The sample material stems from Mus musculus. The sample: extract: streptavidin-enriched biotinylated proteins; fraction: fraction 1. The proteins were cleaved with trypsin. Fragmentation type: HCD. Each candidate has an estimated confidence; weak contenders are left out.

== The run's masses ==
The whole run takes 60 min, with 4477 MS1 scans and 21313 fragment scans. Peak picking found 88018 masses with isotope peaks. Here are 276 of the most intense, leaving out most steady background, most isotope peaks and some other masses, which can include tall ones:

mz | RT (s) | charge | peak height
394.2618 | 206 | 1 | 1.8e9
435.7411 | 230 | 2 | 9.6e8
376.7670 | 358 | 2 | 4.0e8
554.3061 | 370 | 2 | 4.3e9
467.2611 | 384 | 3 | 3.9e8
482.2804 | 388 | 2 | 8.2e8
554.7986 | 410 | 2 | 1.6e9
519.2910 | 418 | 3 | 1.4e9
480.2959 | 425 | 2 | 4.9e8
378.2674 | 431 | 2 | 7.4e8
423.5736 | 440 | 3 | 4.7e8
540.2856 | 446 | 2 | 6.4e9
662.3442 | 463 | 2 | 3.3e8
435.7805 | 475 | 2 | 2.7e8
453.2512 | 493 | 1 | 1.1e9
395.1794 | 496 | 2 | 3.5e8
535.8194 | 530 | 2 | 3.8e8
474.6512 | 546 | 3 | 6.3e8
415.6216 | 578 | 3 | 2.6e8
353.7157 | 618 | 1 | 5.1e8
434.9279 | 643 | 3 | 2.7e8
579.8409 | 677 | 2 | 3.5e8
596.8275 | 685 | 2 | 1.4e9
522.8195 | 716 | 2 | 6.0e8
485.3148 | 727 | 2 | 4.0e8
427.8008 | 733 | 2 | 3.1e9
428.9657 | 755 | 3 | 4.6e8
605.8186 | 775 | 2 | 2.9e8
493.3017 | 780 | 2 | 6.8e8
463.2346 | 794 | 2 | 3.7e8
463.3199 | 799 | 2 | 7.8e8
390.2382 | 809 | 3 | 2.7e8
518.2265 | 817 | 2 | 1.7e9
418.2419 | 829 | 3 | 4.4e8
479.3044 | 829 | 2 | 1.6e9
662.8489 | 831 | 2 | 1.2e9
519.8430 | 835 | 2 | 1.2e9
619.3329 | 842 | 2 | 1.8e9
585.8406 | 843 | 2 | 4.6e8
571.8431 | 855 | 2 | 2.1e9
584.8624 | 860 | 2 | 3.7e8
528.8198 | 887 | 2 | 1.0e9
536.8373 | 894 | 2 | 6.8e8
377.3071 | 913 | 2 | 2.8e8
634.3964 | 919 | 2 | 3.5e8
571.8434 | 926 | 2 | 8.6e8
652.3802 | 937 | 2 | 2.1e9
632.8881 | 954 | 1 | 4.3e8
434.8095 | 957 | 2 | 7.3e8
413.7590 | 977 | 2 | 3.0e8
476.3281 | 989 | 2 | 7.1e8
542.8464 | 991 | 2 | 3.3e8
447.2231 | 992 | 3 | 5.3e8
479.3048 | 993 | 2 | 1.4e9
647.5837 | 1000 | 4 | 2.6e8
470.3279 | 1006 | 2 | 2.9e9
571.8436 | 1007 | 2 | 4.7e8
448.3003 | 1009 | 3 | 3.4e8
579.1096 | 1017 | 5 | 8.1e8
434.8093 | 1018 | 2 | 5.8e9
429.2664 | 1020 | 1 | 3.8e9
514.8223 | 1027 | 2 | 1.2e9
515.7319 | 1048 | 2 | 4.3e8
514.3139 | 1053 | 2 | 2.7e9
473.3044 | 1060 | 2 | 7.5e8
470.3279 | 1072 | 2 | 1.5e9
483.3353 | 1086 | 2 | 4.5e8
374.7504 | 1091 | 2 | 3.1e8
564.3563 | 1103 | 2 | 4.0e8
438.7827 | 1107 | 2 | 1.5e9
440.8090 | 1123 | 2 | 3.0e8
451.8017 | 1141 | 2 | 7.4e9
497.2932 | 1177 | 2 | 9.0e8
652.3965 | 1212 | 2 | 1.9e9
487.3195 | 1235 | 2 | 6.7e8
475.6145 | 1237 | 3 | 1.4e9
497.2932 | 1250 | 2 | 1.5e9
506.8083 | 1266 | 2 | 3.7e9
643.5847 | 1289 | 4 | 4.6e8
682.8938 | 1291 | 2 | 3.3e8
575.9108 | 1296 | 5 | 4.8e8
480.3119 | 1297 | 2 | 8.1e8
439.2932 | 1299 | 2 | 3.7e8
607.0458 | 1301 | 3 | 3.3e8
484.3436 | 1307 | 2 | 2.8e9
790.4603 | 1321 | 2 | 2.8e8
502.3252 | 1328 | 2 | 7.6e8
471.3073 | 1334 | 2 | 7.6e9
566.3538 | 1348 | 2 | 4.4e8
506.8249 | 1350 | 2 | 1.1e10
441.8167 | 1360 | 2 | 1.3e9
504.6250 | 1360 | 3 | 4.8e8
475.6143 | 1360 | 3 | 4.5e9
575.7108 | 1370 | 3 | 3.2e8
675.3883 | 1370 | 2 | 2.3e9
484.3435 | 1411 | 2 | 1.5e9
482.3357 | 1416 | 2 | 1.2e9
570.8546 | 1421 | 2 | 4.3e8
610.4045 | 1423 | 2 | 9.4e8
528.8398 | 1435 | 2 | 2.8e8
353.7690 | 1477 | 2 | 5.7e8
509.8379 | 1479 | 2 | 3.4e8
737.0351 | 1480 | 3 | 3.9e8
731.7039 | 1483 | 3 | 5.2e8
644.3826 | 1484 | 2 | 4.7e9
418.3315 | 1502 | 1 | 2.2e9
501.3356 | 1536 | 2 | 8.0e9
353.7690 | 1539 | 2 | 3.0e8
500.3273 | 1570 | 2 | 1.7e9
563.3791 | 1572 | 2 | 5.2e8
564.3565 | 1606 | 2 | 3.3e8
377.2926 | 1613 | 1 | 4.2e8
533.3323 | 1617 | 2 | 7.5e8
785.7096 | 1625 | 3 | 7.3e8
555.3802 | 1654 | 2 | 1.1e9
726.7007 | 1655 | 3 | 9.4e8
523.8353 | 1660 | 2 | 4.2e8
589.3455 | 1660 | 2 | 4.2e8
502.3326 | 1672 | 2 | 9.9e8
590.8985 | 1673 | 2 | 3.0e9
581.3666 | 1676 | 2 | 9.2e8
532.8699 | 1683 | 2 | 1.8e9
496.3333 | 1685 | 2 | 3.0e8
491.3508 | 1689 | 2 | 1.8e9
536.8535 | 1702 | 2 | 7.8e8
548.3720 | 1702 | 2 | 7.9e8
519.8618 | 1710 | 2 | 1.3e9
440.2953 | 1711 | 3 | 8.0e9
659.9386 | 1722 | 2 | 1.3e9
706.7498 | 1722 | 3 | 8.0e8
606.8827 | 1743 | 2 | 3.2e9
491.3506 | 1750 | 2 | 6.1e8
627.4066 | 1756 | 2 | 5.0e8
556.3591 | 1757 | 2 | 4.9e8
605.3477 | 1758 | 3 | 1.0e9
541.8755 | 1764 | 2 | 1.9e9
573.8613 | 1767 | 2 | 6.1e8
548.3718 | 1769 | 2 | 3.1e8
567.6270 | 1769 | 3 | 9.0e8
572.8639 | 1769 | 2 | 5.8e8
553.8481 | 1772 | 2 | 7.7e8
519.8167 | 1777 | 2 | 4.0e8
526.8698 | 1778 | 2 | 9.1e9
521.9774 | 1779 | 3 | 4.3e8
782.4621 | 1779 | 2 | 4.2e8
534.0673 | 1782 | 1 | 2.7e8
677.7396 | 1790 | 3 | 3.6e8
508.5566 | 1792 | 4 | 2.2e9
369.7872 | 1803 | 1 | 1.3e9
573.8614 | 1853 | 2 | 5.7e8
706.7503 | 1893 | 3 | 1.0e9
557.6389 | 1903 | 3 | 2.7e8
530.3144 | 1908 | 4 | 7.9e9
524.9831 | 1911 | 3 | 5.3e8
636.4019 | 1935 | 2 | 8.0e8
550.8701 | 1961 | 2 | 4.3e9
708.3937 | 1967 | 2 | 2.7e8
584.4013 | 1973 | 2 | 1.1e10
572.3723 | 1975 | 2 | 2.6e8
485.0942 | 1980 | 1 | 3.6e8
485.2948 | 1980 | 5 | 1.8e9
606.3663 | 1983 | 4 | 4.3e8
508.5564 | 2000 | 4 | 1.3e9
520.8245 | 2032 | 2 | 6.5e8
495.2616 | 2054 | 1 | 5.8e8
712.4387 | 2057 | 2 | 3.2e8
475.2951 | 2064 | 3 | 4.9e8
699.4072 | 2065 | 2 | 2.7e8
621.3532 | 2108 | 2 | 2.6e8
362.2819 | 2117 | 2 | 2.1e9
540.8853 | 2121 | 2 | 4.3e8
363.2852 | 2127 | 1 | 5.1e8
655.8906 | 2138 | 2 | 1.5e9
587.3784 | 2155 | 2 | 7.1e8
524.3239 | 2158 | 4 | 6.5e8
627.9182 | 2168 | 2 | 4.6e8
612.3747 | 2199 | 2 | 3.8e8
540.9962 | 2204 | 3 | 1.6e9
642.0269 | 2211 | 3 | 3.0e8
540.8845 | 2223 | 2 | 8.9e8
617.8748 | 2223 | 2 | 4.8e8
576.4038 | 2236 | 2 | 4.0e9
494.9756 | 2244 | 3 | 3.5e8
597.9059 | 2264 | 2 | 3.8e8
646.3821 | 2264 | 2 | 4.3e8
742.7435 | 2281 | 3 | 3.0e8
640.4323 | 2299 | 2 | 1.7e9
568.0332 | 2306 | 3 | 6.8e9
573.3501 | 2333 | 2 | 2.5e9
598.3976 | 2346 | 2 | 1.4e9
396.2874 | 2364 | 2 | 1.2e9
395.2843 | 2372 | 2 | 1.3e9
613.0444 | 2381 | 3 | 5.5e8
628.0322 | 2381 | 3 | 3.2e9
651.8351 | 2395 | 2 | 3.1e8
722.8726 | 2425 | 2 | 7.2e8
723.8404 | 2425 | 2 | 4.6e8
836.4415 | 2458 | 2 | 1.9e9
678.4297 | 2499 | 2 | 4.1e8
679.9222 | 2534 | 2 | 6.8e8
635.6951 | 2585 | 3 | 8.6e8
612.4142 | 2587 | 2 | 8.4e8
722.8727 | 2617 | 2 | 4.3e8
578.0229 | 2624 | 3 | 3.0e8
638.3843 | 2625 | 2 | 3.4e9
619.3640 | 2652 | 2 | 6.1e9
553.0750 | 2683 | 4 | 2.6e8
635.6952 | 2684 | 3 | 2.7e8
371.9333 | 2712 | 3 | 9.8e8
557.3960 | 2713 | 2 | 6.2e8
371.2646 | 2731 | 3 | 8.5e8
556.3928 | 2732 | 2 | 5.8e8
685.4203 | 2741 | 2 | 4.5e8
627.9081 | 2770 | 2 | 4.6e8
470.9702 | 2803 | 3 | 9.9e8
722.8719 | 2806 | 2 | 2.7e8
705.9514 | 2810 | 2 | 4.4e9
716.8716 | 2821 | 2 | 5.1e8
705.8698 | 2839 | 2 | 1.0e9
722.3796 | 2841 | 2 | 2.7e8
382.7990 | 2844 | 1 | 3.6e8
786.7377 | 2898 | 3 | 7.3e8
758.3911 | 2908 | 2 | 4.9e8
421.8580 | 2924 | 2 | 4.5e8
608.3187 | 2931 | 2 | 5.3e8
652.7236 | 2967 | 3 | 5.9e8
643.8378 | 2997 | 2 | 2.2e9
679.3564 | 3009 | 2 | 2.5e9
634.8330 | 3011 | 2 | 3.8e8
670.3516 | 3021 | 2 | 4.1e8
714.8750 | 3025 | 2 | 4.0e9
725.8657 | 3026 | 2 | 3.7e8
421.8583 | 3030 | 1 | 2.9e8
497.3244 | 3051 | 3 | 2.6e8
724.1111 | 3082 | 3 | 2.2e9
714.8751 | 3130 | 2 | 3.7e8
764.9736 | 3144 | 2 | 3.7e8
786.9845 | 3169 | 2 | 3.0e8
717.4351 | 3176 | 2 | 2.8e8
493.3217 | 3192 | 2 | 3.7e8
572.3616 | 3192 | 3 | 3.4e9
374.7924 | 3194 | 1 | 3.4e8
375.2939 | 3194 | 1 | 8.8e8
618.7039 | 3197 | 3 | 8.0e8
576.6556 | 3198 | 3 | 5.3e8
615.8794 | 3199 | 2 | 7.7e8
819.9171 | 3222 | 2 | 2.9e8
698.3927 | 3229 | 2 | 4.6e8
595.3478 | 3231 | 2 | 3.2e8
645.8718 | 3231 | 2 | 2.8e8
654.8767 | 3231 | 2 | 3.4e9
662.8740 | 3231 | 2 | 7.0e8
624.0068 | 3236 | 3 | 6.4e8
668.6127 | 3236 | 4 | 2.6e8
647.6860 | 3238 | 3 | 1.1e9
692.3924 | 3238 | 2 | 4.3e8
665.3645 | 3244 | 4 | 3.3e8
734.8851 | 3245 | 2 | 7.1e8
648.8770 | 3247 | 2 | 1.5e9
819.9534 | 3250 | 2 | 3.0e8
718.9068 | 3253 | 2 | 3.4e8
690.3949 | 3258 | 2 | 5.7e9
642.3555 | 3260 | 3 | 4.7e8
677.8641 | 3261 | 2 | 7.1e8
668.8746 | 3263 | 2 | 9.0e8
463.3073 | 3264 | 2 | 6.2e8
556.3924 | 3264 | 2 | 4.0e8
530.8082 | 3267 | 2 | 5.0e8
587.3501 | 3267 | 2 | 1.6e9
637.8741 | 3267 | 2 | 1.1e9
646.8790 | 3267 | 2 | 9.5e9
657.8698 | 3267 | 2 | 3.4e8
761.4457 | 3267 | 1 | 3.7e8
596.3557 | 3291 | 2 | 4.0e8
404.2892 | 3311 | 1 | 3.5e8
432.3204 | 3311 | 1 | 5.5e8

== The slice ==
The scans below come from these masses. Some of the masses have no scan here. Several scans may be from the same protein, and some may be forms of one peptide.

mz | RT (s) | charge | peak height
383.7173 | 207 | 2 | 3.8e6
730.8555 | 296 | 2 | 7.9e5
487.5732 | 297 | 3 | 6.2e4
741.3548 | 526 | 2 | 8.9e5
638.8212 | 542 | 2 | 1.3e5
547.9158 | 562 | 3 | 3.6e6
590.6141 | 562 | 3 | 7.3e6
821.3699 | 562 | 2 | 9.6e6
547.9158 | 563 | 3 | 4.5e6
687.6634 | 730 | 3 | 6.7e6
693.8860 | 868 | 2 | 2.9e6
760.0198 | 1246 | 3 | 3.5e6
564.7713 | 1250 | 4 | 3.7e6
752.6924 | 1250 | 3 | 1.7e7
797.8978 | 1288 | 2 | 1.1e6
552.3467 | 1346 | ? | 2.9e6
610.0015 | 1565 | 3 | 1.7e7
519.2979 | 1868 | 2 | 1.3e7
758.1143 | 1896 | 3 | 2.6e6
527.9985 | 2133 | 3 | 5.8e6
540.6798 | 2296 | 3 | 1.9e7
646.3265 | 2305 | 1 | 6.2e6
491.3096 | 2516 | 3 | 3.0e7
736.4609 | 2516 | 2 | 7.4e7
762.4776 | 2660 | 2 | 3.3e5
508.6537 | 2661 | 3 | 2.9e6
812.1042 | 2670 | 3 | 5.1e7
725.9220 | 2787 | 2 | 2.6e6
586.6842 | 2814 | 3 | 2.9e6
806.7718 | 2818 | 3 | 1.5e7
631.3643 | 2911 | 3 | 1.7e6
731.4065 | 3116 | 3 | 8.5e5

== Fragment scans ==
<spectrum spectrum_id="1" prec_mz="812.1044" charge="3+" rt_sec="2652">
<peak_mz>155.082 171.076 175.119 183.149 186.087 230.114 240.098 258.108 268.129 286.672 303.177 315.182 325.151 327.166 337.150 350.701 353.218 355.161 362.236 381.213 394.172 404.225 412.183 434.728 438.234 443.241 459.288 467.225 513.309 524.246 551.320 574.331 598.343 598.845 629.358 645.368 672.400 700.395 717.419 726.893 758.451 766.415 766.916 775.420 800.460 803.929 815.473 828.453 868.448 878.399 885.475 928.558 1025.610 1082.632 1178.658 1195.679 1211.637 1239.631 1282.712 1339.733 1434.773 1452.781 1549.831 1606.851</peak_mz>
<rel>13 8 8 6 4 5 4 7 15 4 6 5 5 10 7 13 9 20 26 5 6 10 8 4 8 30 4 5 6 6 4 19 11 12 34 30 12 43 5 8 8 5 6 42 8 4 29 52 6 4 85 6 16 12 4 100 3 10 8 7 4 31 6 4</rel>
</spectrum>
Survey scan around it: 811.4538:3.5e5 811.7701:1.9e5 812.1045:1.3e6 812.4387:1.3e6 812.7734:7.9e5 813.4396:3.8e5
Match: [TMTpro]-GPP[Oxidation]GAQGPP[Oxidation]GSP[Oxidation]GPLGIAGLTGAR - likely, 75%
Fragment assignments: y1 at 175.119 | y3 at 303.177 | y4 at 404.225 | y6 at 574.331 | y7 at 645.368 | y8 at 758.451 | y9 at 815.473 | y10 at 928.558 | y11 at 1025.610 | y11++ at 513.309 | y12 at 1082.632 | y13 at 1195.679 | y13++ at 598.343 | y14 at 1282.712 | y15 at 1339.733 | y16 at 1452.781 | y16++ at 726.893 | y17 at 1549.831 | y17++ at 775.420 | y18 at 1606.851 | y18++ at 803.929 | b1 at 362.236 | b2 at 459.288 | b4 at 629.358 | b5 at 700.395 | b6 at 828.453 | b7 at 885.475 | b11 at 1239.631 | y13-NH3 at 1178.658 | y16-H2O at 1434.773 | y17-H2O++ at 766.415 | b7-NH3 at 868.448 | a5 at 672.400 | a6 at 800.460 | a11 at 1211.637 | GP internal at 155.082 | P[Oxidation]G internal at 171.076 | QG internal at 186.087 | TGA internal at 230.114 | P[Oxidation]GS-H2O internal at 240.098 | P[Oxidation]GS internal at 258.108 | PP[Oxidation]G internal at 268.129 | GPP[Oxidation]G internal at 325.151 | PP[Oxidation]GS internal at 355.161 | P[Oxidation]GPL internal at 381.213 | P[Oxidation]GPLG internal at 438.234 | PP[Oxidation]GAQ internal at 467.225 | PP[Oxidation]GAQG internal at 524.246 | P[Oxidation]GPLGI internal at 551.320 | y13++ 13C at 598.845 | y17-H2O++ 13C at 766.916

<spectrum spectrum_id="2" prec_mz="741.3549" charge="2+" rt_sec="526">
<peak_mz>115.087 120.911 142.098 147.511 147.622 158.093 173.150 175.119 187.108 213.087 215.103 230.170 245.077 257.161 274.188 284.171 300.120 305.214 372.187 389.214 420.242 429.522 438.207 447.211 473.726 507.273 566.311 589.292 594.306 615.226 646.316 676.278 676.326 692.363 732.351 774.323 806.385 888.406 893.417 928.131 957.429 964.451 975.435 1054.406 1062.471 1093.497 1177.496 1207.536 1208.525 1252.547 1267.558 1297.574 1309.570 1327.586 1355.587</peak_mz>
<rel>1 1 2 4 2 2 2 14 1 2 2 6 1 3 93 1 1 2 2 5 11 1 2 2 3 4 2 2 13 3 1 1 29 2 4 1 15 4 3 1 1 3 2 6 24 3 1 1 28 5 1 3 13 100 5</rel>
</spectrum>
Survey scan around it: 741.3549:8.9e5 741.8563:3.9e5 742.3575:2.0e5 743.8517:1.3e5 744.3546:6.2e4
Match: [TMTpro]-DSSPDSAEDVR - confident, 99%
Fragment assignments: y1 at 175.119 | y2 at 274.188 | y3 at 389.214 | y5 at 589.292 | y6 at 676.326 | y8 at 888.406 | y9 at 975.435 | y10 at 1062.471 | b1 at 420.242 | b2 at 507.273 | b3 at 594.306 | b5 at 806.385 | b6 at 893.417 | b7 at 964.451 | b8 at 1093.497 | b9 at 1208.525 | y1-NH3 at 158.093 | y2-NH3 at 257.161 | y3-NH3 at 372.187 | y7-NH3 at 774.323 | y9-H2O at 957.429 | a3 at 566.311 | prec-H2O++ at 732.351 | DV-CO internal at 187.108 | PD internal at 213.087 | DV internal at 215.103 | ED internal at 245.077 | SPD internal at 300.120 | PDSAED internal at 615.226 | tag ion at 305.214

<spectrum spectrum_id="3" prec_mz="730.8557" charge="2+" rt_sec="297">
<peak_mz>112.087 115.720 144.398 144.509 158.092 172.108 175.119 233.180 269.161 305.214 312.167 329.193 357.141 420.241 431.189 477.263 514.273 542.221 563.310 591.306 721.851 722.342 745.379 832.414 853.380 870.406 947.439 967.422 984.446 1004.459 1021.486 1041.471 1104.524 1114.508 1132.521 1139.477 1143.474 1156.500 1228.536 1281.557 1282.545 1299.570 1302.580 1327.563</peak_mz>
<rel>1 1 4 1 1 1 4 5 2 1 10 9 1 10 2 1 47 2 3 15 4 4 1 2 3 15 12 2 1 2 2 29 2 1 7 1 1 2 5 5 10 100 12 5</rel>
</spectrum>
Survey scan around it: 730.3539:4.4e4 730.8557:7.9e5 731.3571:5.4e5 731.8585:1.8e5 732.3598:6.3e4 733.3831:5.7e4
Match: [TMTpro]-DGNPGSDGQPGR - confident, 99%
Fragment assignments: y1 at 175.119 | y3 at 329.193 | y5 at 514.273 | y9 at 870.406 | y10 at 984.446 | y11 at 1041.471 | b1 at 420.241 | b2 at 477.263 | b3 at 591.306 | b5 at 745.379 | b6 at 832.414 | b7 at 947.439 | b8 at 1004.459 | b9 at 1132.521 | y1-NH3 at 158.092 | y3-NH3 at 312.167 | y9-NH3 at 853.380 | y10-NH3 at 967.422 | b9-H2O at 1114.508 | a3 at 563.310 | a9 at 1104.524 | prec-H2O++ at 721.851 | prec-NH3++ at 722.342 | PGSD internal at 357.141 | PGSDGQ internal at 542.221 | imm. R-NH3 at 112.087 | tag ion at 305.214

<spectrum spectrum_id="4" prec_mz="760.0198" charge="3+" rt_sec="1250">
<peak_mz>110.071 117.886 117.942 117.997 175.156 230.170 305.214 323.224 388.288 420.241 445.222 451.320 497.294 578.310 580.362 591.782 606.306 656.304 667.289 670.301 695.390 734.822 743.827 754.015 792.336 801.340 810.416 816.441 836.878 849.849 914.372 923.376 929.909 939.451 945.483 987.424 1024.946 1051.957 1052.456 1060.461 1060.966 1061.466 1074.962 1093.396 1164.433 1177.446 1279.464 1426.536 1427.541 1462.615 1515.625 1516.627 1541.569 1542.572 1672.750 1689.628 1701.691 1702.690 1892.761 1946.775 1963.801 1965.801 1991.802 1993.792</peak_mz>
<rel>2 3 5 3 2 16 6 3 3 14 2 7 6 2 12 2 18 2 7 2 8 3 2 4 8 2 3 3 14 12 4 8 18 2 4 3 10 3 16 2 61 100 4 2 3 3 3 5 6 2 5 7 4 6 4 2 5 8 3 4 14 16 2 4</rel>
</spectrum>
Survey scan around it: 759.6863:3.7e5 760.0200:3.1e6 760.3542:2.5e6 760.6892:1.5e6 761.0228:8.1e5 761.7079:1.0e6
Match: [TMTpro]-DGEPIENEEEDDEK[TMTpro] plus a sodium ion in place of a proton (+21.982 Da), site not determined - probable, 90%
Fragment assignments: y1 at 451.320 | y2 at 580.362 | y3 at 695.390 | y4 at 810.416 | y5 at 939.451 | y8++ at 667.289 | y9 at 1462.615 | y11 at 1672.750 | y11++ at 836.878 | y13++ at 929.909 | b1 at 420.241 | b3 at 606.306 | b5 at 816.441 | b6 at 945.483 | a3 at 578.310 | prec-H2O+++ at 754.015 | tag ion at 305.214

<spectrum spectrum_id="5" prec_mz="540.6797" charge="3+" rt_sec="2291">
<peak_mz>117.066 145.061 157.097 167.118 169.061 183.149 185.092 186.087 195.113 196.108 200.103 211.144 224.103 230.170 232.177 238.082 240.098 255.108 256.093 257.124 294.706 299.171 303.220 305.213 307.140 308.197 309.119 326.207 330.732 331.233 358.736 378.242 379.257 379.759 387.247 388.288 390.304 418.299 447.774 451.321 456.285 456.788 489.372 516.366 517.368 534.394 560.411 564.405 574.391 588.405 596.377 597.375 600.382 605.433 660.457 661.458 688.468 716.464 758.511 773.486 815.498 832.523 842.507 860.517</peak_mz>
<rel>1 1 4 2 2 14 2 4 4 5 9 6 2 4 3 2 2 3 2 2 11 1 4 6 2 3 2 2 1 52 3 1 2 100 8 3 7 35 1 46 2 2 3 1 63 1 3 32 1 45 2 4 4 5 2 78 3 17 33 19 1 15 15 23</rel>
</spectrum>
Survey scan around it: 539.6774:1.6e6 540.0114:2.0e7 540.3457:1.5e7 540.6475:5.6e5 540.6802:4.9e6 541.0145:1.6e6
Match: [TMTpro]-LVAQGSPPLK[TMTpro] with an M+2 precursor - confident, 99%
Fragment assignments: y1 at 451.321 | y2 at 564.405 | y3 at 661.458 | y3++ at 331.233 | y4 at 758.511 | y4++ at 379.759 | b1 at 418.299 | b2 at 517.368 | b3 at 588.405 | b4 at 716.464 | b5 at 773.486 | b6 at 860.517 | b6-H2O at 842.507 | a1 at 390.304 | a2 at 489.372 | a3 at 560.411 | a4 at 688.468 | a6 at 832.523 | GS-CO internal at 117.066 | GS internal at 145.061 | SP-CO internal at 157.097 | PP-CO internal at 167.118 | PL-CO internal at 183.149 | SP internal at 185.092 | QG internal at 186.087 | PP internal at 195.113 | AQ internal at 200.103 | PL internal at 211.144 | AQG internal at 257.124 | VAQ internal at 299.171 | PPL internal at 308.197 | tag ion at 305.213

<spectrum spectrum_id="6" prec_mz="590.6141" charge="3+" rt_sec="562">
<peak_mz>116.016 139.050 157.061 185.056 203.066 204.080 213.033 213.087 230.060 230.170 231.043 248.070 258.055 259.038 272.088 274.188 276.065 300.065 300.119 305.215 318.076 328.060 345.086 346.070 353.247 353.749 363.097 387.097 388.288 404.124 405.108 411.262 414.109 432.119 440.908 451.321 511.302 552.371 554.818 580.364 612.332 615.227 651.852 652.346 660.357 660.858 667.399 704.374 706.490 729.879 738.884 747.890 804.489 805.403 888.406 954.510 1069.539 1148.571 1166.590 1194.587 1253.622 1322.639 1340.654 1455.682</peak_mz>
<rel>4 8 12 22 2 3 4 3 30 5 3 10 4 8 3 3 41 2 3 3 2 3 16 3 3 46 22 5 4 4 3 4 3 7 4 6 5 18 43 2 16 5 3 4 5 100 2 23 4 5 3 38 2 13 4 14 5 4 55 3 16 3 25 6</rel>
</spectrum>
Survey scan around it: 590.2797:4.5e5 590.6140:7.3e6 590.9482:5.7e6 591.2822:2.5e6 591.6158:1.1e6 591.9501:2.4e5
Match: C[Carbamidomethyl]DSSPDSAEDVRK[TMTpro] - confident, 99%
Fragment assignments: y1 at 451.321 | y3 at 706.490 | y3++ at 353.749 | y4++ at 411.262 | y6++ at 511.302 | y7++ at 554.818 | y8++ at 612.332 | y9++ at 660.858 | y10++ at 704.374 | y11++ at 747.890 | y12++ at 805.403 | b2 at 276.065 | b3 at 363.097 | y4-NH3 at 804.489 | y9-H2O++ at 651.852 | y9-NH3++ at 652.346 | y11-H2O++ at 738.884 | b2-H2O at 258.055 | b3-H2O at 345.086 | b4-H2O at 432.119 | a2 at 248.070 | DS-H2O internal at 185.056 | DS internal at 203.066 | PD internal at 213.087 | SPD internal at 300.119 | PDSAED internal at 615.227 | tag ion at 305.215

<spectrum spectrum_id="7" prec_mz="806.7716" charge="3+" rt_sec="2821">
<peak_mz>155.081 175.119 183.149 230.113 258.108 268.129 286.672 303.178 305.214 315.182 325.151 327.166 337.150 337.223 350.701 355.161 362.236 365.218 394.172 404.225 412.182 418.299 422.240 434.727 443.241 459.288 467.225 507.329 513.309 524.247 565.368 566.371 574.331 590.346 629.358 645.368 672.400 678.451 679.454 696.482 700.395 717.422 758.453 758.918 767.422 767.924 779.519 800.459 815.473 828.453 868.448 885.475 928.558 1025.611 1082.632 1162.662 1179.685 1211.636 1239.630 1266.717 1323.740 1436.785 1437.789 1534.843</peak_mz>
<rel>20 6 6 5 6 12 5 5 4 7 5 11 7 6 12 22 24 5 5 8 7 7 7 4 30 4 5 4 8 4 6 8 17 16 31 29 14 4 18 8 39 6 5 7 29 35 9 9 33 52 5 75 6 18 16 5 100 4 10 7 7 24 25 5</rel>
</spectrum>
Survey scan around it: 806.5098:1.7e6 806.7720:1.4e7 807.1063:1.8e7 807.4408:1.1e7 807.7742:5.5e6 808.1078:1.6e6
Match: [TMTpro]-GPP[Oxidation]GAQGPP[Oxidation]GSPGPLGIAGLTGAR - likely, 75%
Fragment assignments: y1 at 175.119 | y3 at 303.178 | y4 at 404.225 | y6 at 574.331 | y7 at 645.368 | y8 at 758.453 | y9 at 815.473 | y10 at 928.558 | y11 at 1025.611 | y11++ at 513.309 | y12 at 1082.632 | y13 at 1179.685 | y13++ at 590.346 | y14 at 1266.717 | y15 at 1323.740 | y16 at 1436.785 | y17++ at 767.422 | b1 at 362.236 | b2 at 459.288 | b4 at 629.358 | b5 at 700.395 | b6 at 828.453 | b7 at 885.475 | b11 at 1239.630 | y13-NH3 at 1162.662 | b7-NH3 at 868.448 | a5 at 672.400 | a6 at 800.459 | a11 at 1211.636 | GP internal at 155.081 | TGA internal at 230.113 | P[Oxidation]GS internal at 258.108 | PP[Oxidation]G internal at 268.129 | GPP[Oxidation]G internal at 325.151 | PP[Oxidation]GS internal at 355.161 | PGPL internal at 365.218 | P[Oxidation]GSPG internal at 412.182 | PGPLG internal at 422.240 | PP[Oxidation]GAQ internal at 467.225 | PP[Oxidation]GAQG internal at 524.247 | tag ion at 305.214 | y17++ 13C at 767.924 | y16 13C at 1437.789

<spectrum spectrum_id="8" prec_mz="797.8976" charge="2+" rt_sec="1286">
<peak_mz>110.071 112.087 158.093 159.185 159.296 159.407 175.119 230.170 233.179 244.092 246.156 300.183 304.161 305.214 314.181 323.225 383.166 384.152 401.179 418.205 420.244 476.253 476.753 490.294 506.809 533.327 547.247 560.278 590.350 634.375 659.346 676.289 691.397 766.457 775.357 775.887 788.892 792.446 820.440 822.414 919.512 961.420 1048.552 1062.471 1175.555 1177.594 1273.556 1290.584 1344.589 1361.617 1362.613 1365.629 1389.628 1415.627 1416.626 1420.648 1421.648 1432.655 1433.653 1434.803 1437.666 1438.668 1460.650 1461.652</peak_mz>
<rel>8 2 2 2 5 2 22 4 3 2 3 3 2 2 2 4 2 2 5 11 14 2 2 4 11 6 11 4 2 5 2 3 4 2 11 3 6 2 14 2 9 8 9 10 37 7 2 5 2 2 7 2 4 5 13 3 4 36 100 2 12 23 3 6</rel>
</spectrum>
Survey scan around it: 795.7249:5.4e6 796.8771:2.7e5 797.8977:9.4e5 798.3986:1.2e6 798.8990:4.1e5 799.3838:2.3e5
Match: [TMTpro]-DLTGEVEENER - confident, 99%
Fragment assignments: y1 at 175.119 | y2 at 304.161 | y3 at 418.205 | y4 at 547.247 | y5 at 676.289 | y6 at 775.357 | y8 at 961.420 | y9 at 1062.471 | y10 at 1175.555 | b1 at 420.244 | b2 at 533.327 | b3 at 634.375 | b4 at 691.397 | b5 at 820.440 | b6 at 919.512 | b7 at 1048.552 | b8 at 1177.594 | y1-NH3 at 158.093 | y3-NH3 at 401.179 | a5 at 792.446 | prec-H2O++ at 788.892 | imm. R-NH3 at 112.087 | tag ion at 305.214

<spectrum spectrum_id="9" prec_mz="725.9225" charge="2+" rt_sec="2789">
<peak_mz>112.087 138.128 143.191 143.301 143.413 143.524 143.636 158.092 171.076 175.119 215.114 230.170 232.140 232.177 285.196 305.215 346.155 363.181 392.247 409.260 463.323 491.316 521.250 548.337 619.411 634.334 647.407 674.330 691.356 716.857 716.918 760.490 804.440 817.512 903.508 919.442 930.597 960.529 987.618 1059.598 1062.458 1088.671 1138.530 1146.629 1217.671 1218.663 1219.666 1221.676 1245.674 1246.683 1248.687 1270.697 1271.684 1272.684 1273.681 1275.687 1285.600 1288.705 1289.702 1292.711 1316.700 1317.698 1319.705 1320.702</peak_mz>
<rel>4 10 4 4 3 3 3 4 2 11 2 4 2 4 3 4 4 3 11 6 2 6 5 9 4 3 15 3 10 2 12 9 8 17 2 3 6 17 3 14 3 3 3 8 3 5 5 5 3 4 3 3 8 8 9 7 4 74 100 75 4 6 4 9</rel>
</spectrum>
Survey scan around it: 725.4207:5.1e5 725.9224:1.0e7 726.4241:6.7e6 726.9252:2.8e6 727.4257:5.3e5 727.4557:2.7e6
Match: [TMTpro]-SVGVLGLGTMGR - confident, 99%
Fragment assignments: y1 at 175.119 | y2 at 232.140 | y3 at 363.181 | y5 at 521.250 | y6 at 634.334 | y7 at 691.356 | y8 at 804.440 | y9 at 903.508 | y10 at 960.529 | y11 at 1059.598 | b1 at 392.247 | b2 at 491.316 | b3 at 548.337 | b4 at 647.407 | b5 at 760.490 | b6 at 817.512 | b7 at 930.597 | b8 at 987.618 | b9 at 1088.671 | y1-NH3 at 158.092 | y2-NH3 at 215.114 | y3-NH3 at 346.155 | y7-NH3 at 674.330 | a2 at 463.323 | a4 at 619.411 | prec-H2O++ at 716.918 | imm. R-NH3 at 112.087 | tag ion at 305.215

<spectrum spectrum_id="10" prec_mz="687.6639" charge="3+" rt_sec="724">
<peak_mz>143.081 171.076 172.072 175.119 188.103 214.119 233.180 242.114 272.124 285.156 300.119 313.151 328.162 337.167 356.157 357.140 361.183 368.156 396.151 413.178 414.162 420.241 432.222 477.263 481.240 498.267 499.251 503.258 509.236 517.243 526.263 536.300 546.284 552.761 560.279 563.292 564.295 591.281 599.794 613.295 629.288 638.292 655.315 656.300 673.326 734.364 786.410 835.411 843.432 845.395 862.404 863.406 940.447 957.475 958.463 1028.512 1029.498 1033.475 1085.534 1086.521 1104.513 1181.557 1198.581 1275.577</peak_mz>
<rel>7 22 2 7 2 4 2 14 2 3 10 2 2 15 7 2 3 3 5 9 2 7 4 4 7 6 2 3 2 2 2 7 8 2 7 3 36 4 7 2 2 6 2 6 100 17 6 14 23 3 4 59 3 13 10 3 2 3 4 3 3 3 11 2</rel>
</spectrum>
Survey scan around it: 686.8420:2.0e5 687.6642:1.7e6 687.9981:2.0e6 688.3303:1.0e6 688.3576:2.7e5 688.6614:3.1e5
Match: [TMTpro]-DGSP[Oxidation]GEP[Oxidation]GANGLP[Oxidation]GAAGER - likely, 75%
Fragment assignments: y1 at 175.119 | y3 at 361.183 | y4 at 432.222 | y5 at 503.258 | y6 at 560.279 | y7 at 673.326 | y7++ at 337.167 | y8 at 786.410 | y9 at 843.432 | y10 at 957.475 | y11 at 1028.512 | y12 at 1085.534 | y13 at 1198.581 | y13++ at 599.794 | b1 at 420.241 | b2 at 477.263 | b3 at 564.295 | b5 at 734.364 | b6 at 863.406 | b8 at 1033.475 | b9 at 1104.513 | b11 at 1275.577 | y7-H2O at 655.315 | y7-NH3 at 656.300 | y7-H2O++ at 328.162 | y10-NH3 at 940.447 | y13-NH3 at 1181.557 | y13-NH3++ at 591.281 | b3-H2O at 546.284 | b6-H2O at 845.395 | a3 at 536.300 | a6 at 835.411 | AA internal at 143.081 | P[Oxidation]G internal at 171.076 | NG internal at 172.072 | P[Oxidation]GA internal at 242.114 | NGL internal at 285.156 | P[Oxidation]GE internal at 300.119 | P[Oxidation]GAA internal at 313.151 | P[Oxidation]GAN internal at 356.157 | GEP[Oxidation]G internal at 357.140 | P[Oxidation]GANG internal at 413.178 | P[Oxidation]GANGL internal at 526.263

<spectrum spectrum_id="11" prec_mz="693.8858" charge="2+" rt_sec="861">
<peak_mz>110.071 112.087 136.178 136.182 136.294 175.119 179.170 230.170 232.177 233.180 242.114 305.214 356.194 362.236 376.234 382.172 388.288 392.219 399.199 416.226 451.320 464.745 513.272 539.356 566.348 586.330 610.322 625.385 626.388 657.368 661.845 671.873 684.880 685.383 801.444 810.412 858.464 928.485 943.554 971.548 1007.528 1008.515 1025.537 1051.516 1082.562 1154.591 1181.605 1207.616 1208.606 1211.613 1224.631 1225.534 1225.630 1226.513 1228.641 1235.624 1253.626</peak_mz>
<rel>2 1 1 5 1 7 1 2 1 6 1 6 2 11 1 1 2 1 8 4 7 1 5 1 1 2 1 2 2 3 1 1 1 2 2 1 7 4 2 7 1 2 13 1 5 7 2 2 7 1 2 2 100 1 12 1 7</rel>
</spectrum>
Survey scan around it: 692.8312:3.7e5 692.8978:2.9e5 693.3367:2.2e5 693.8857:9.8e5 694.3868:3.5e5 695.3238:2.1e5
Match: [TMTpro]-GPP[Oxidation]GTAGIP[Oxidation]GAR - likely, 70%
Fragment assignments: y1 at 175.119 | y4 at 416.226 | y6 at 586.330 | y7 at 657.368 | y10 at 928.485 | y10++ at 464.745 | y11 at 1025.537 | y11++ at 513.272 | b1 at 362.236 | b6 at 801.444 | b7 at 858.464 | b8 at 971.548 | y4-NH3 at 399.199 | y11-H2O at 1007.528 | y11-NH3 at 1008.515 | a8 at 943.554 | prec-H2O++ at 684.880 | P[Oxidation]GA internal at 242.114 | imm. R-NH3 at 112.087 | tag ion at 305.214 | prec-H2O++ 13C at 685.383

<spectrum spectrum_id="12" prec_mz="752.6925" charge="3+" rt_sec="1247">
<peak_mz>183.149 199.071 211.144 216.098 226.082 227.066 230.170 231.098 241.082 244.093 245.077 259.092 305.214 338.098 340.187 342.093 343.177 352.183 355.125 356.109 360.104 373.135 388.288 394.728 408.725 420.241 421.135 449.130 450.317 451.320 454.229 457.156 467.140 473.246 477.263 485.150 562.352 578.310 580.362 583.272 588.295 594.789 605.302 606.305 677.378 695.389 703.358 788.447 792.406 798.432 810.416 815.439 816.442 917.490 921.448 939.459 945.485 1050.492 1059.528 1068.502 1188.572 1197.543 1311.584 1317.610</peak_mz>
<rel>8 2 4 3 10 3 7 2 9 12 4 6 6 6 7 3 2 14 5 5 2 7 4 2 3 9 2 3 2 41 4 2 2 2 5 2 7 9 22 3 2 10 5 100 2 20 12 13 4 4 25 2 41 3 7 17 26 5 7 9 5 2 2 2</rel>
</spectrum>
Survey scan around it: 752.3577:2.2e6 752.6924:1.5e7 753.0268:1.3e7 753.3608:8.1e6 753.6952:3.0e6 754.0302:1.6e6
Compared with scan 4, the neutral mass is about 21.98 Da lighter. Recurring here: that scan's b3, b5, b6, y1, y2, y3, y4 and y5.
Match: [TMTpro]-DGEPIENEEEDDEK[TMTpro] - confident, 99%
Fragment assignments: y1 at 451.320 | y2 at 580.362 | y3 at 695.389 | y4 at 810.416 | y5 at 939.459 | y6 at 1068.502 | y7 at 1197.543 | y8 at 1311.584 | b1 at 420.241 | b2 at 477.263 | b3 at 606.305 | b4 at 703.358 | b5 at 816.442 | b6 at 945.485 | b7 at 1059.528 | b8 at 1188.572 | b9 at 1317.610 | y2-H2O at 562.352 | y3-H2O at 677.378 | y4-H2O at 792.406 | y5-H2O at 921.448 | y6-H2O at 1050.492 | b3-H2O at 588.295 | b5-H2O at 798.432 | a3 at 578.310 | a5 at 788.447 | a6 at 917.490 | PI-CO internal at 183.149 | PI internal at 211.144 | EN-CO internal at 216.098 | EN-H2O internal at 226.082 | ED-H2O internal at 227.066 | EE-CO internal at 231.098 | EE-H2O internal at 241.082 | EN internal at 244.093 | ED internal at 245.077 | EE internal at 259.092 | EPI internal at 340.187 | EDD-H2O internal at 342.093 | ENE-H2O internal at 355.125 | EDD internal at 360.104 | ENE internal at 373.135 | PIEN internal at 454.229 | PIENE internal at 583.272 | tag ion at 305.214

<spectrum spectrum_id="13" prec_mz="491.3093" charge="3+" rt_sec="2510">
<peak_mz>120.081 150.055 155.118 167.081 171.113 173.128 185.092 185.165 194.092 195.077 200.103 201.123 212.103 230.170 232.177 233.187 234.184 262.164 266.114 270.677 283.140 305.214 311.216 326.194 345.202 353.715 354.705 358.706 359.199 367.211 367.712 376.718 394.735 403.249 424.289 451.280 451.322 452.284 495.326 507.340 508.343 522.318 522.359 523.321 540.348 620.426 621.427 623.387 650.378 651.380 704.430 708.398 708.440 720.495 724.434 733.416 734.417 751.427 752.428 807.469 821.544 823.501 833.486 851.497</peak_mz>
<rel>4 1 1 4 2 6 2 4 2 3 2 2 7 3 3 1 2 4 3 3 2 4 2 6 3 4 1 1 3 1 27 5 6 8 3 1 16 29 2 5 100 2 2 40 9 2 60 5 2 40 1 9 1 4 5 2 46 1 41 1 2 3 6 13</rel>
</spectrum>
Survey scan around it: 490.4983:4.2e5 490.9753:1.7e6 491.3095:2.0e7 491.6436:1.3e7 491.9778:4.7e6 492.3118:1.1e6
Match: [TMTpro]-FAQTVIGK[TMTpro] - confident, 99%
Fragment assignments: y1 at 451.322 | y2 at 508.343 | y3 at 621.427 | y3++ at 311.216 | y4 at 720.495 | y5 at 821.544 | b1 at 452.284 | b2 at 523.321 | b3 at 651.380 | b4 at 752.428 | b5 at 851.497 | b4-H2O at 734.417 | b5-H2O at 833.486 | a1 at 424.289 | a2 at 495.326 | a3 at 623.387 | a4 at 724.434 | a5 at 823.501 | IG internal at 171.113 | TV-CO internal at 173.128 | AQ internal at 200.103 | TV internal at 201.123 | imm. F at 120.081 | tag ion at 305.214

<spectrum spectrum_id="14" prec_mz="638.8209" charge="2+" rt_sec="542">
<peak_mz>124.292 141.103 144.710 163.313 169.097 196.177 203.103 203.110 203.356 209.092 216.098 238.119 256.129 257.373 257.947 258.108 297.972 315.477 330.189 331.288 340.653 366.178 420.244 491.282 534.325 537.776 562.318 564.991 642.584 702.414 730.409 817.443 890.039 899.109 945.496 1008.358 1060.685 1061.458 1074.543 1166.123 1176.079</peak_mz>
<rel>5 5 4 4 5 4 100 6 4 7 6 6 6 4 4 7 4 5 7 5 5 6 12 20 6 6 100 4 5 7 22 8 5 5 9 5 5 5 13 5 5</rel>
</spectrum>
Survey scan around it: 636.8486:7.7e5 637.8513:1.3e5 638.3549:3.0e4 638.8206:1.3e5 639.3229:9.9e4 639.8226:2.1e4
Match: [TMTpro]-DAAPASQEPS - confident, 99%
Fragment assignments: y2 at 203.103 | b1 at 420.244 | b2 at 491.282 | b3 at 562.318 | b5 at 730.409 | b6 at 817.443 | b7 at 945.496 | b8 at 1074.543 | a3 at 534.325 | a5 at 702.414 | AP-CO internal at 141.103 | AP internal at 169.097 | SQ internal at 216.098 | PAS-H2O internal at 238.119 | PAS internal at 256.129 | QE internal at 258.108

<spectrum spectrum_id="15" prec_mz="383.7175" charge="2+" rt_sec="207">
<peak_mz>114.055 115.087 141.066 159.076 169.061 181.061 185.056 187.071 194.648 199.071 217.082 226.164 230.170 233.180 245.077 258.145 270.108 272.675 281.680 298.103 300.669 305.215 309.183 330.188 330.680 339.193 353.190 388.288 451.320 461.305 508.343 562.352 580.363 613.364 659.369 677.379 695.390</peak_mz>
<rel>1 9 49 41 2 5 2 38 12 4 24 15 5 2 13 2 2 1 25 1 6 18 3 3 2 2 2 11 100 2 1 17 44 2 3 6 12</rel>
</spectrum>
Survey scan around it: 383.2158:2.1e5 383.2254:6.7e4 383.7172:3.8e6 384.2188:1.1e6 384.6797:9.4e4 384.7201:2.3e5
Match: unidentified

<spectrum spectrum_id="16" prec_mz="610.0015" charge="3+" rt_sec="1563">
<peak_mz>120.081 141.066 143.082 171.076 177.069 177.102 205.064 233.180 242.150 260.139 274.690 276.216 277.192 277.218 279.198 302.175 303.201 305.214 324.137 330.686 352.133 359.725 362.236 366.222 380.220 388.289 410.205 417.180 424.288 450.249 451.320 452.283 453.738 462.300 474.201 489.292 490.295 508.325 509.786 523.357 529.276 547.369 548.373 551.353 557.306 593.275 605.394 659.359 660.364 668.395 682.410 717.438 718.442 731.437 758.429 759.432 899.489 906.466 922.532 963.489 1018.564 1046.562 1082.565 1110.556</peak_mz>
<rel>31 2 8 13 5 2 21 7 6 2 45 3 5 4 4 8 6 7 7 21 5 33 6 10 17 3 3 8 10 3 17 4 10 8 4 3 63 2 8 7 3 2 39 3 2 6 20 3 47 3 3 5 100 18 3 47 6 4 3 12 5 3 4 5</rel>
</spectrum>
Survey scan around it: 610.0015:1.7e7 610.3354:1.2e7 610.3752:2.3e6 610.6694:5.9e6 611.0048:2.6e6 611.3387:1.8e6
Match: [TMTpro]-GQP[Oxidation]GVM[Oxidation]GFP[Oxidation]GPK[TMTpro] - likely, 75%
Fragment assignments: y1 at 451.320 | y2 at 548.373 | y2++ at 274.690 | y3 at 605.394 | y3++ at 303.201 | y4 at 718.442 | y4++ at 359.725 | y6 at 922.532 | b1 at 362.236 | b2 at 490.295 | b4 at 660.364 | b5 at 759.432 | b6 at 906.466 | b7 at 963.489 | b8 at 1110.556 | b7-CH4SO at 899.489 | b8-CH4SO at 1046.562 | a2 at 462.300 | a5 at 731.437 | a8 at 1082.565 | P[Oxidation]G-CO internal at 143.082 | P[Oxidation]G internal at 171.076 | M[Oxidation]G-CO internal at 177.069 | M[Oxidation]G internal at 205.064 | M[Oxidation]GF internal at 352.133 | P[Oxidation]GVM[Oxidation] internal at 417.180 | P[Oxidation]GVM[Oxidation]G internal at 474.201 | imm. F at 120.081 | tag ion at 305.214

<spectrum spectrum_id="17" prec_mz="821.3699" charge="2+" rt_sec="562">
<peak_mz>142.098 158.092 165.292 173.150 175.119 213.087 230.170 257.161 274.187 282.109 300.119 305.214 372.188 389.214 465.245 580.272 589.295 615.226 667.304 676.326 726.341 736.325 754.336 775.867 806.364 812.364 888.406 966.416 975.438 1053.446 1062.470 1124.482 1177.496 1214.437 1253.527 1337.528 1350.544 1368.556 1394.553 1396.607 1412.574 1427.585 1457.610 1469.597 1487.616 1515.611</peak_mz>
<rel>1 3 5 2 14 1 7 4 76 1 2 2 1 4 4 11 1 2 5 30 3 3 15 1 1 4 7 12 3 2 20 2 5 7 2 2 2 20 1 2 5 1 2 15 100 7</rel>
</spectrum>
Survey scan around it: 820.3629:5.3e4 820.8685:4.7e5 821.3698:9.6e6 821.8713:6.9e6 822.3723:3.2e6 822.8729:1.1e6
Against scan 2, this peptide measures about 160.03 Da heavier. Recurring here: that scan's y1, y2, y3, y5, y6, y8, y9 and y10. Moved by the same mass: that scan's b1 to 580.272 (b2 here), b2 to 667.304 (b3 here), b3 to 754.336 (b4 here), b5 to 966.416 (b6 here), b6 to 1053.446 (b7 here).
Match: [TMTpro]-C[Carbamidomethyl]DSSPDSAEDVR - confident, 99%
Fragment assignments: y1 at 175.119 | y2 at 274.187 | y3 at 389.214 | y5 at 589.295 | y6 at 676.326 | y8 at 888.406 | y9 at 975.438 | y10 at 1062.470 | y11 at 1177.496 | b1 at 465.245 | b2 at 580.272 | b3 at 667.304 | b4 at 754.336 | b6 at 966.416 | b7 at 1053.446 | b8 at 1124.482 | b9 at 1253.527 | b10 at 1368.556 | y1-NH3 at 158.092 | y2-NH3 at 257.161 | y3-NH3 at 372.188 | b4-H2O at 736.325 | b10-H2O at 1350.544 | a4 at 726.341 | prec-H2O++ at 812.364 | PD internal at 213.087 | SPD-H2O internal at 282.109 | SPD internal at 300.119 | PDSAED internal at 615.226 | tag ion at 305.214

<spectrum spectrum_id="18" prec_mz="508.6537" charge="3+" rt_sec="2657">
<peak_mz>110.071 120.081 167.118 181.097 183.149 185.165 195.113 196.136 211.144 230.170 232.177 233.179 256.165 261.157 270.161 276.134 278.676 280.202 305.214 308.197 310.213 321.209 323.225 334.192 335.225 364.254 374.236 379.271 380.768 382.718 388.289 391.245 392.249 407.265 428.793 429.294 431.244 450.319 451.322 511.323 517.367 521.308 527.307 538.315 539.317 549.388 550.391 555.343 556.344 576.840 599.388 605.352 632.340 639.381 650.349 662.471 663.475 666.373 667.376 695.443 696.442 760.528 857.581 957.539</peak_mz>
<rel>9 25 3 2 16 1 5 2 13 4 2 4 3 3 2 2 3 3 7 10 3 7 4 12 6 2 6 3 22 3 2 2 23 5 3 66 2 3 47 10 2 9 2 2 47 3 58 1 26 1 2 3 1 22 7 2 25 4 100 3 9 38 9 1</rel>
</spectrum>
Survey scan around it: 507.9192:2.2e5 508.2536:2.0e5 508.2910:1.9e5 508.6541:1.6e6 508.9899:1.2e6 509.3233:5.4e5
Match: [TMTpro]-SFQPPLVK[TMTpro] - confident, 99%
Fragment assignments: y1 at 451.322 | y2 at 550.391 | y3 at 663.475 | y4 at 760.528 | y4++ at 380.768 | y5 at 857.581 | y5++ at 429.294 | b1 at 392.249 | b2 at 539.317 | b3 at 667.376 | b2-H2O at 521.308 | b3-NH3 at 650.349 | b6-NH3 at 957.539 | a1 at 364.254 | a2 at 511.323 | a3 at 639.381 | PP-CO internal at 167.118 | PL-CO internal at 183.149 | PP internal at 195.113 | PL internal at 211.144 | FQ internal at 276.134 | PPL internal at 308.197 | PLV internal at 310.213 | PPLV internal at 407.265 | imm. F at 120.081 | tag ion at 305.214

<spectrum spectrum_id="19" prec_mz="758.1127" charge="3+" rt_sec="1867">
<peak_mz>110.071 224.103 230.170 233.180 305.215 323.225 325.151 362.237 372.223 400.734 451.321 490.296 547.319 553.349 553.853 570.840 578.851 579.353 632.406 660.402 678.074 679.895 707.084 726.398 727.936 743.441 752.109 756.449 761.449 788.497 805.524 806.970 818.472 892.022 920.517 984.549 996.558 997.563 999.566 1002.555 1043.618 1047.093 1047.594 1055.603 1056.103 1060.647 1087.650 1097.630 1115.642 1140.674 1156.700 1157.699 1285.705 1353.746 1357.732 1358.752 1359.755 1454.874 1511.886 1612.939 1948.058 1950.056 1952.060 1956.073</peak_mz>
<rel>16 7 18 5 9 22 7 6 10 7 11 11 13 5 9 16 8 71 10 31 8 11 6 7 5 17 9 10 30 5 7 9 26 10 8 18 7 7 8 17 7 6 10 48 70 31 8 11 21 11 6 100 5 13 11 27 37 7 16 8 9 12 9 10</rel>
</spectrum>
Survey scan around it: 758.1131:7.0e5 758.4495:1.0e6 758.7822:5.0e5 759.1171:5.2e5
Match: [TMTpro]-GQGLTGPSLPPGTPTRK[TMTpro] - confident, 99%
Fragment assignments: y1 at 451.321 | y4 at 805.524 | y7 at 1060.647 | y8 at 1157.699 | y8++ at 579.353 | y11 at 1454.874 | y11++ at 727.936 | y12 at 1511.886 | y12++ at 756.449 | y13 at 1612.939 | y13++ at 806.970 | y15++ at 892.022 | b1 at 362.237 | b2 at 490.296 | b3 at 547.319 | b4 at 660.402 | b5 at 761.449 | b6 at 818.472 | b8 at 1002.555 | b9 at 1115.642 | y4-NH3 at 788.497 | y7-NH3 at 1043.618 | y8-NH3 at 1140.674 | y8-NH3++ at 570.840 | b5-H2O at 743.441 | b8-H2O at 984.549 | b9-H2O at 1097.630 | a4 at 632.406 | a9 at 1087.650 | prec-H2O+++ at 752.109 | tag ion at 305.215

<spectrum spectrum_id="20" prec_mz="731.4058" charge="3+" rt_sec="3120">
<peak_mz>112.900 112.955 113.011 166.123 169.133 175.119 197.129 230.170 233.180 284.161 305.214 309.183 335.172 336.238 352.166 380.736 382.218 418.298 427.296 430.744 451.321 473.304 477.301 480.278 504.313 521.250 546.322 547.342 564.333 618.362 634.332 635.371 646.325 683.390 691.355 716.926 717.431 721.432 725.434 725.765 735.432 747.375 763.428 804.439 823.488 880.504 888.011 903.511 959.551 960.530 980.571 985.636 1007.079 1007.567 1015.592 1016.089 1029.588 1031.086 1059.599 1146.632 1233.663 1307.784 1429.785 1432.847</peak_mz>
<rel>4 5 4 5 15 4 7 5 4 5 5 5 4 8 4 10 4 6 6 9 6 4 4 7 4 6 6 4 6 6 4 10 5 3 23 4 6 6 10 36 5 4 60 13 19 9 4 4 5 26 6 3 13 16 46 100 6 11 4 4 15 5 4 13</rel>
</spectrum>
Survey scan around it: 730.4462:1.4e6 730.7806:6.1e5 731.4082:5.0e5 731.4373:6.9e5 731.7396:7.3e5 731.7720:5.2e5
Against scan 9, this peptide measures about 741.37 Da heavier. Shared peaks include scan 9's y1, y5, y6, y7, y8, y9, y10 and y11.
Match: [TMTpro]-TASAQPVSSVGVLGLGTMGR - confident, 99%
Fragment assignments: y1 at 175.119 | y5 at 521.250 | y6 at 634.332 | y7 at 691.355 | y8 at 804.439 | y9 at 903.511 | y10 at 960.530 | y11 at 1059.599 | y12 at 1146.632 | y13 at 1233.663 | y15 at 1429.785 | b2 at 477.301 | b3 at 564.333 | b4 at 635.371 | b5 at 763.428 | b7 at 959.551 | b3-H2O at 546.322 | a5 at 735.432 | PVS internal at 284.161 | tag ion at 305.214

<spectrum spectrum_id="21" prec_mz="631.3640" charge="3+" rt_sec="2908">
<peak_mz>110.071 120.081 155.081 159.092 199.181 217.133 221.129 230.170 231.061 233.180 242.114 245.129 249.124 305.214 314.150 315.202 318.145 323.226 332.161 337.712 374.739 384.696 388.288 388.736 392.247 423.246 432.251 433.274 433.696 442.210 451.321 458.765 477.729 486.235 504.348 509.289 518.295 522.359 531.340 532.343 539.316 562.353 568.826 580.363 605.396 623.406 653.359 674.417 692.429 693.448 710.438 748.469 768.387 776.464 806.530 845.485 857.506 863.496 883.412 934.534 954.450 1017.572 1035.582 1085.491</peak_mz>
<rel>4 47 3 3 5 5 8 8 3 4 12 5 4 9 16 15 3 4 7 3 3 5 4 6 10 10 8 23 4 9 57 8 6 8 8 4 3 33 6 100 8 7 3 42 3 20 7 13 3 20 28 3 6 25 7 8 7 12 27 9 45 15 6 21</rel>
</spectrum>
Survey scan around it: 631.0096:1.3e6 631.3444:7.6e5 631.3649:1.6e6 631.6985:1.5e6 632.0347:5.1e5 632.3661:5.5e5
Match: [TMTpro]-QVPFSATFSTAK[TMTpro] - confident, 99%
Fragment assignments: y1 at 451.321 | y2 at 522.359 | y3 at 623.406 | y4 at 710.438 | y5 at 857.506 | b1 at 433.274 | b2 at 532.343 | b4 at 776.464 | b5 at 863.496 | b6 at 934.534 | b7 at 1035.582 | y3-H2O at 605.396 | y4-H2O at 692.429 | b5-H2O at 845.485 | b7-H2O at 1017.572 | a2 at 504.348 | a4 at 748.469 | PF-CO internal at 217.133 | TF-CO internal at 221.129 | PF internal at 245.129 | TF internal at 249.124 | PFS-H2O internal at 314.150 | PFS internal at 332.161 | imm. F at 120.081 | tag ion at 305.214

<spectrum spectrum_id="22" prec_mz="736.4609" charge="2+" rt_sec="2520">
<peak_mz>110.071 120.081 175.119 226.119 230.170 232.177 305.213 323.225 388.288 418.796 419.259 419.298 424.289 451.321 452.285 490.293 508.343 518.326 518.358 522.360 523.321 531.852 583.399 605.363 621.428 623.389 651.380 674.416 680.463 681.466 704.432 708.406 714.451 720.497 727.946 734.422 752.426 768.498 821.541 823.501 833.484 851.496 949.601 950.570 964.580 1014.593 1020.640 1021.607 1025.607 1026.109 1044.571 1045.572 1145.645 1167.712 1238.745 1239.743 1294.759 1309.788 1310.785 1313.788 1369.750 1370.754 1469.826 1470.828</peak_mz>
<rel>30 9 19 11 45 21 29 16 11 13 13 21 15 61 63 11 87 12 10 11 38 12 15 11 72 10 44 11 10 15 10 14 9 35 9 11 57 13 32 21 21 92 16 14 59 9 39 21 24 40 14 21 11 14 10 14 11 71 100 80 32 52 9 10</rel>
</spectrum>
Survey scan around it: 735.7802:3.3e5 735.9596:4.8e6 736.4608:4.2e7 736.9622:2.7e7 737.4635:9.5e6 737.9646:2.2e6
Same neutral mass as scan 13, in a different charge state and at about the same time. Shared peaks include that scan's b3, b4, b5, y1, y2, y3, y4 and y5.
Match: [TMTpro]-FAQTVIGK[TMTpro] - confident, 99%
Fragment assignments: y1 at 451.321 | y2 at 508.343 | y3 at 621.428 | y4 at 720.497 | y5 at 821.541 | y6 at 949.601 | y7 at 1020.640 | b1 at 452.285 | b2 at 523.321 | b3 at 651.380 | b4 at 752.426 | b5 at 851.496 | b6 at 964.580 | b7 at 1021.607 | b4-H2O at 734.422 | b5-H2O at 833.484 | a1 at 424.289 | a3 at 623.389 | a5 at 823.501 | prec-NH3++ at 727.946 | imm. F at 120.081 | tag ion at 305.213

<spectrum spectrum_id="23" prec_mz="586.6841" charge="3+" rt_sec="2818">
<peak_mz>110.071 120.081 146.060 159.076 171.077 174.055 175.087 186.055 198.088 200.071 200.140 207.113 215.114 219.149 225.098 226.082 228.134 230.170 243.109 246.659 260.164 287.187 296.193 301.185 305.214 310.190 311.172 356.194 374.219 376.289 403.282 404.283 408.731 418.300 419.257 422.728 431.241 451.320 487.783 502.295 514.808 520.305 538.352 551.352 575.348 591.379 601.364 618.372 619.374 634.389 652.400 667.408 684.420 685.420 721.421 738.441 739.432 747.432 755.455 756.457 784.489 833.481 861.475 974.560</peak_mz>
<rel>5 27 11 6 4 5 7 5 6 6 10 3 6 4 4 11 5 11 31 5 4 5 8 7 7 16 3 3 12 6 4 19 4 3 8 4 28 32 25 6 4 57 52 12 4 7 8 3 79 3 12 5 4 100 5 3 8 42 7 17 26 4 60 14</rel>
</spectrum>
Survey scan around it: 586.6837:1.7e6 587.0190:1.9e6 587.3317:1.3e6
Match: [TMTpro]-NTVQNLVFSK[TMTpro] - confident, 99%
Fragment assignments: y1 at 451.320 | y2 at 538.352 | y3 at 685.420 | y4 at 784.489 | b1 at 419.257 | b2 at 520.305 | b3 at 619.374 | b4 at 747.432 | b5 at 861.475 | b6 at 974.560 | y3-H2O at 667.408 | b2-H2O at 502.295 | b3-H2O at 601.364 | a3 at 591.379 | a5 at 833.481 | VQ-CO internal at 200.140 | QN-CO internal at 215.114 | VQ internal at 228.134 | QN internal at 243.109 | QNL internal at 356.194 | imm. F at 120.081 | tag ion at 305.214

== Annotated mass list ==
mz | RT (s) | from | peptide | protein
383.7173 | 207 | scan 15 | unknown | -
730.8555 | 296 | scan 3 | [TMTpro]-DGNPGSDGQPGR | Col3a1
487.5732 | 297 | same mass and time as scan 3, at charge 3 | [TMTpro]-DGNPGSDGQPGR | Col3a1
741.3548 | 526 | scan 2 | [TMTpro]-DSSPDSAEDVR | AHSG of Bos taurus, a contaminant
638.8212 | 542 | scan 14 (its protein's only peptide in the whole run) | [TMTpro]-DAAPASQEPS | Nudt19 (rests on one peptide)
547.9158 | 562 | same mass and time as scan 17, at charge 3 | [TMTpro]-C[Carbamidomethyl]DSSPDSAEDVR | AHSG of Bos taurus, a contaminant
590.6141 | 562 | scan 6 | C[Carbamidomethyl]DSSPDSAEDVRK[TMTpro] | AHSG of Bos taurus, a contaminant
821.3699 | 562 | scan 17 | [TMTpro]-C[Carbamidomethyl]DSSPDSAEDVR | AHSG of Bos taurus, a contaminant
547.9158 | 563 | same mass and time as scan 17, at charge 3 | [TMTpro]-C[Carbamidomethyl]DSSPDSAEDVR | AHSG of Bos taurus, a contaminant
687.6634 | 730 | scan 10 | [TMTpro]-DGSP[Oxidation]GEP[Oxidation]GANGLP[Oxidation]GAAGER (uncertain) | Col3a1, if the peptide is right
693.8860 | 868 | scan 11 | [TMTpro]-GPP[Oxidation]GTAGIP[Oxidation]GAR (uncertain) | Col3a1, if the peptide is right
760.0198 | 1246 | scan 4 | [TMTpro]-DGEPIENEEEDDEK[TMTpro] with a sodium ion in place of a proton (+21.982 Da); the site is not settled | Ncam1
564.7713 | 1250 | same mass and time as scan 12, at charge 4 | [TMTpro]-DGEPIENEEEDDEK[TMTpro] | Ncam1
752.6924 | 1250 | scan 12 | [TMTpro]-DGEPIENEEEDDEK[TMTpro] | Ncam1
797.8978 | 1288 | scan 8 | [TMTpro]-DLTGEVEENER | Synrg
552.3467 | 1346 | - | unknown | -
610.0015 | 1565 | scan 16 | [TMTpro]-GQP[Oxidation]GVM[Oxidation]GFP[Oxidation]GPK[TMTpro] (uncertain) | Col3a1 (or a close relative), if the peptide is right
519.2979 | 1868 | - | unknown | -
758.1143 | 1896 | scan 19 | [TMTpro]-GQGLTGPSLPPGTPTRK[TMTpro] | Ehhadh
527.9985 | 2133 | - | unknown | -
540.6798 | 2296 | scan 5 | [TMTpro]-LVAQGSPPLK[TMTpro] with an M+2 precursor | Ehhadh
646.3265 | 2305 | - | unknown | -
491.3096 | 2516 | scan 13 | [TMTpro]-FAQTVIGK[TMTpro] | Ehhadh
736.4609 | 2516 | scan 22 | [TMTpro]-FAQTVIGK[TMTpro] | Ehhadh
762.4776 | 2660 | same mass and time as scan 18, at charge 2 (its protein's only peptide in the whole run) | [TMTpro]-SFQPPLVK[TMTpro] | Epb41 (rests on one peptide)
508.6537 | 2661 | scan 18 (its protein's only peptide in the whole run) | [TMTpro]-SFQPPLVK[TMTpro] | Epb41 (rests on one peptide)
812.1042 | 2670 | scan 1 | [TMTpro]-GPP[Oxidation]GAQGPP[Oxidation]GSP[Oxidation]GPLGIAGLTGAR (uncertain) | Col3a1, if the peptide is right
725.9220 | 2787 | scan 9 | [TMTpro]-SVGVLGLGTMGR | Ehhadh
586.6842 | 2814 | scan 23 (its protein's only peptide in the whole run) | [TMTpro]-NTVQNLVFSK[TMTpro] | Hlcs (rests on one peptide)
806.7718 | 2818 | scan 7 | [TMTpro]-GPP[Oxidation]GAQGPP[Oxidation]GSPGPLGIAGLTGAR (uncertain) | Col3a1, if the peptide is right
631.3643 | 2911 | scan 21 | [TMTpro]-QVPFSATFSTAK[TMTpro] | Synrg
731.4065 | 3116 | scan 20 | [TMTpro]-TASAQPVSSVGVLGLGTMGR | Ehhadh

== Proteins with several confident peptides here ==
- Scans 2, 6 and 17: 3 peptides of Alpha-2-HS-glycoprotein (AHSG, P12763, Bos taurus), a common contaminant. These scans cover residues 132-144 of its 359 residues.
- Scans 5, 9, 13, 19, 20 and 22: 5 peptides of Peroxisomal bifunctional enzyme (Ehhadh, Q9DBM2). These scans cover residues 182-189, 289-308, 531-547 and 696-705 of its 718 residues.
- Scans 8 and 21: 2 peptides of Synergin gamma (Synrg, Q5SV85). These scans cover residues 624-635 and 1108-1118 of its 1306 residues.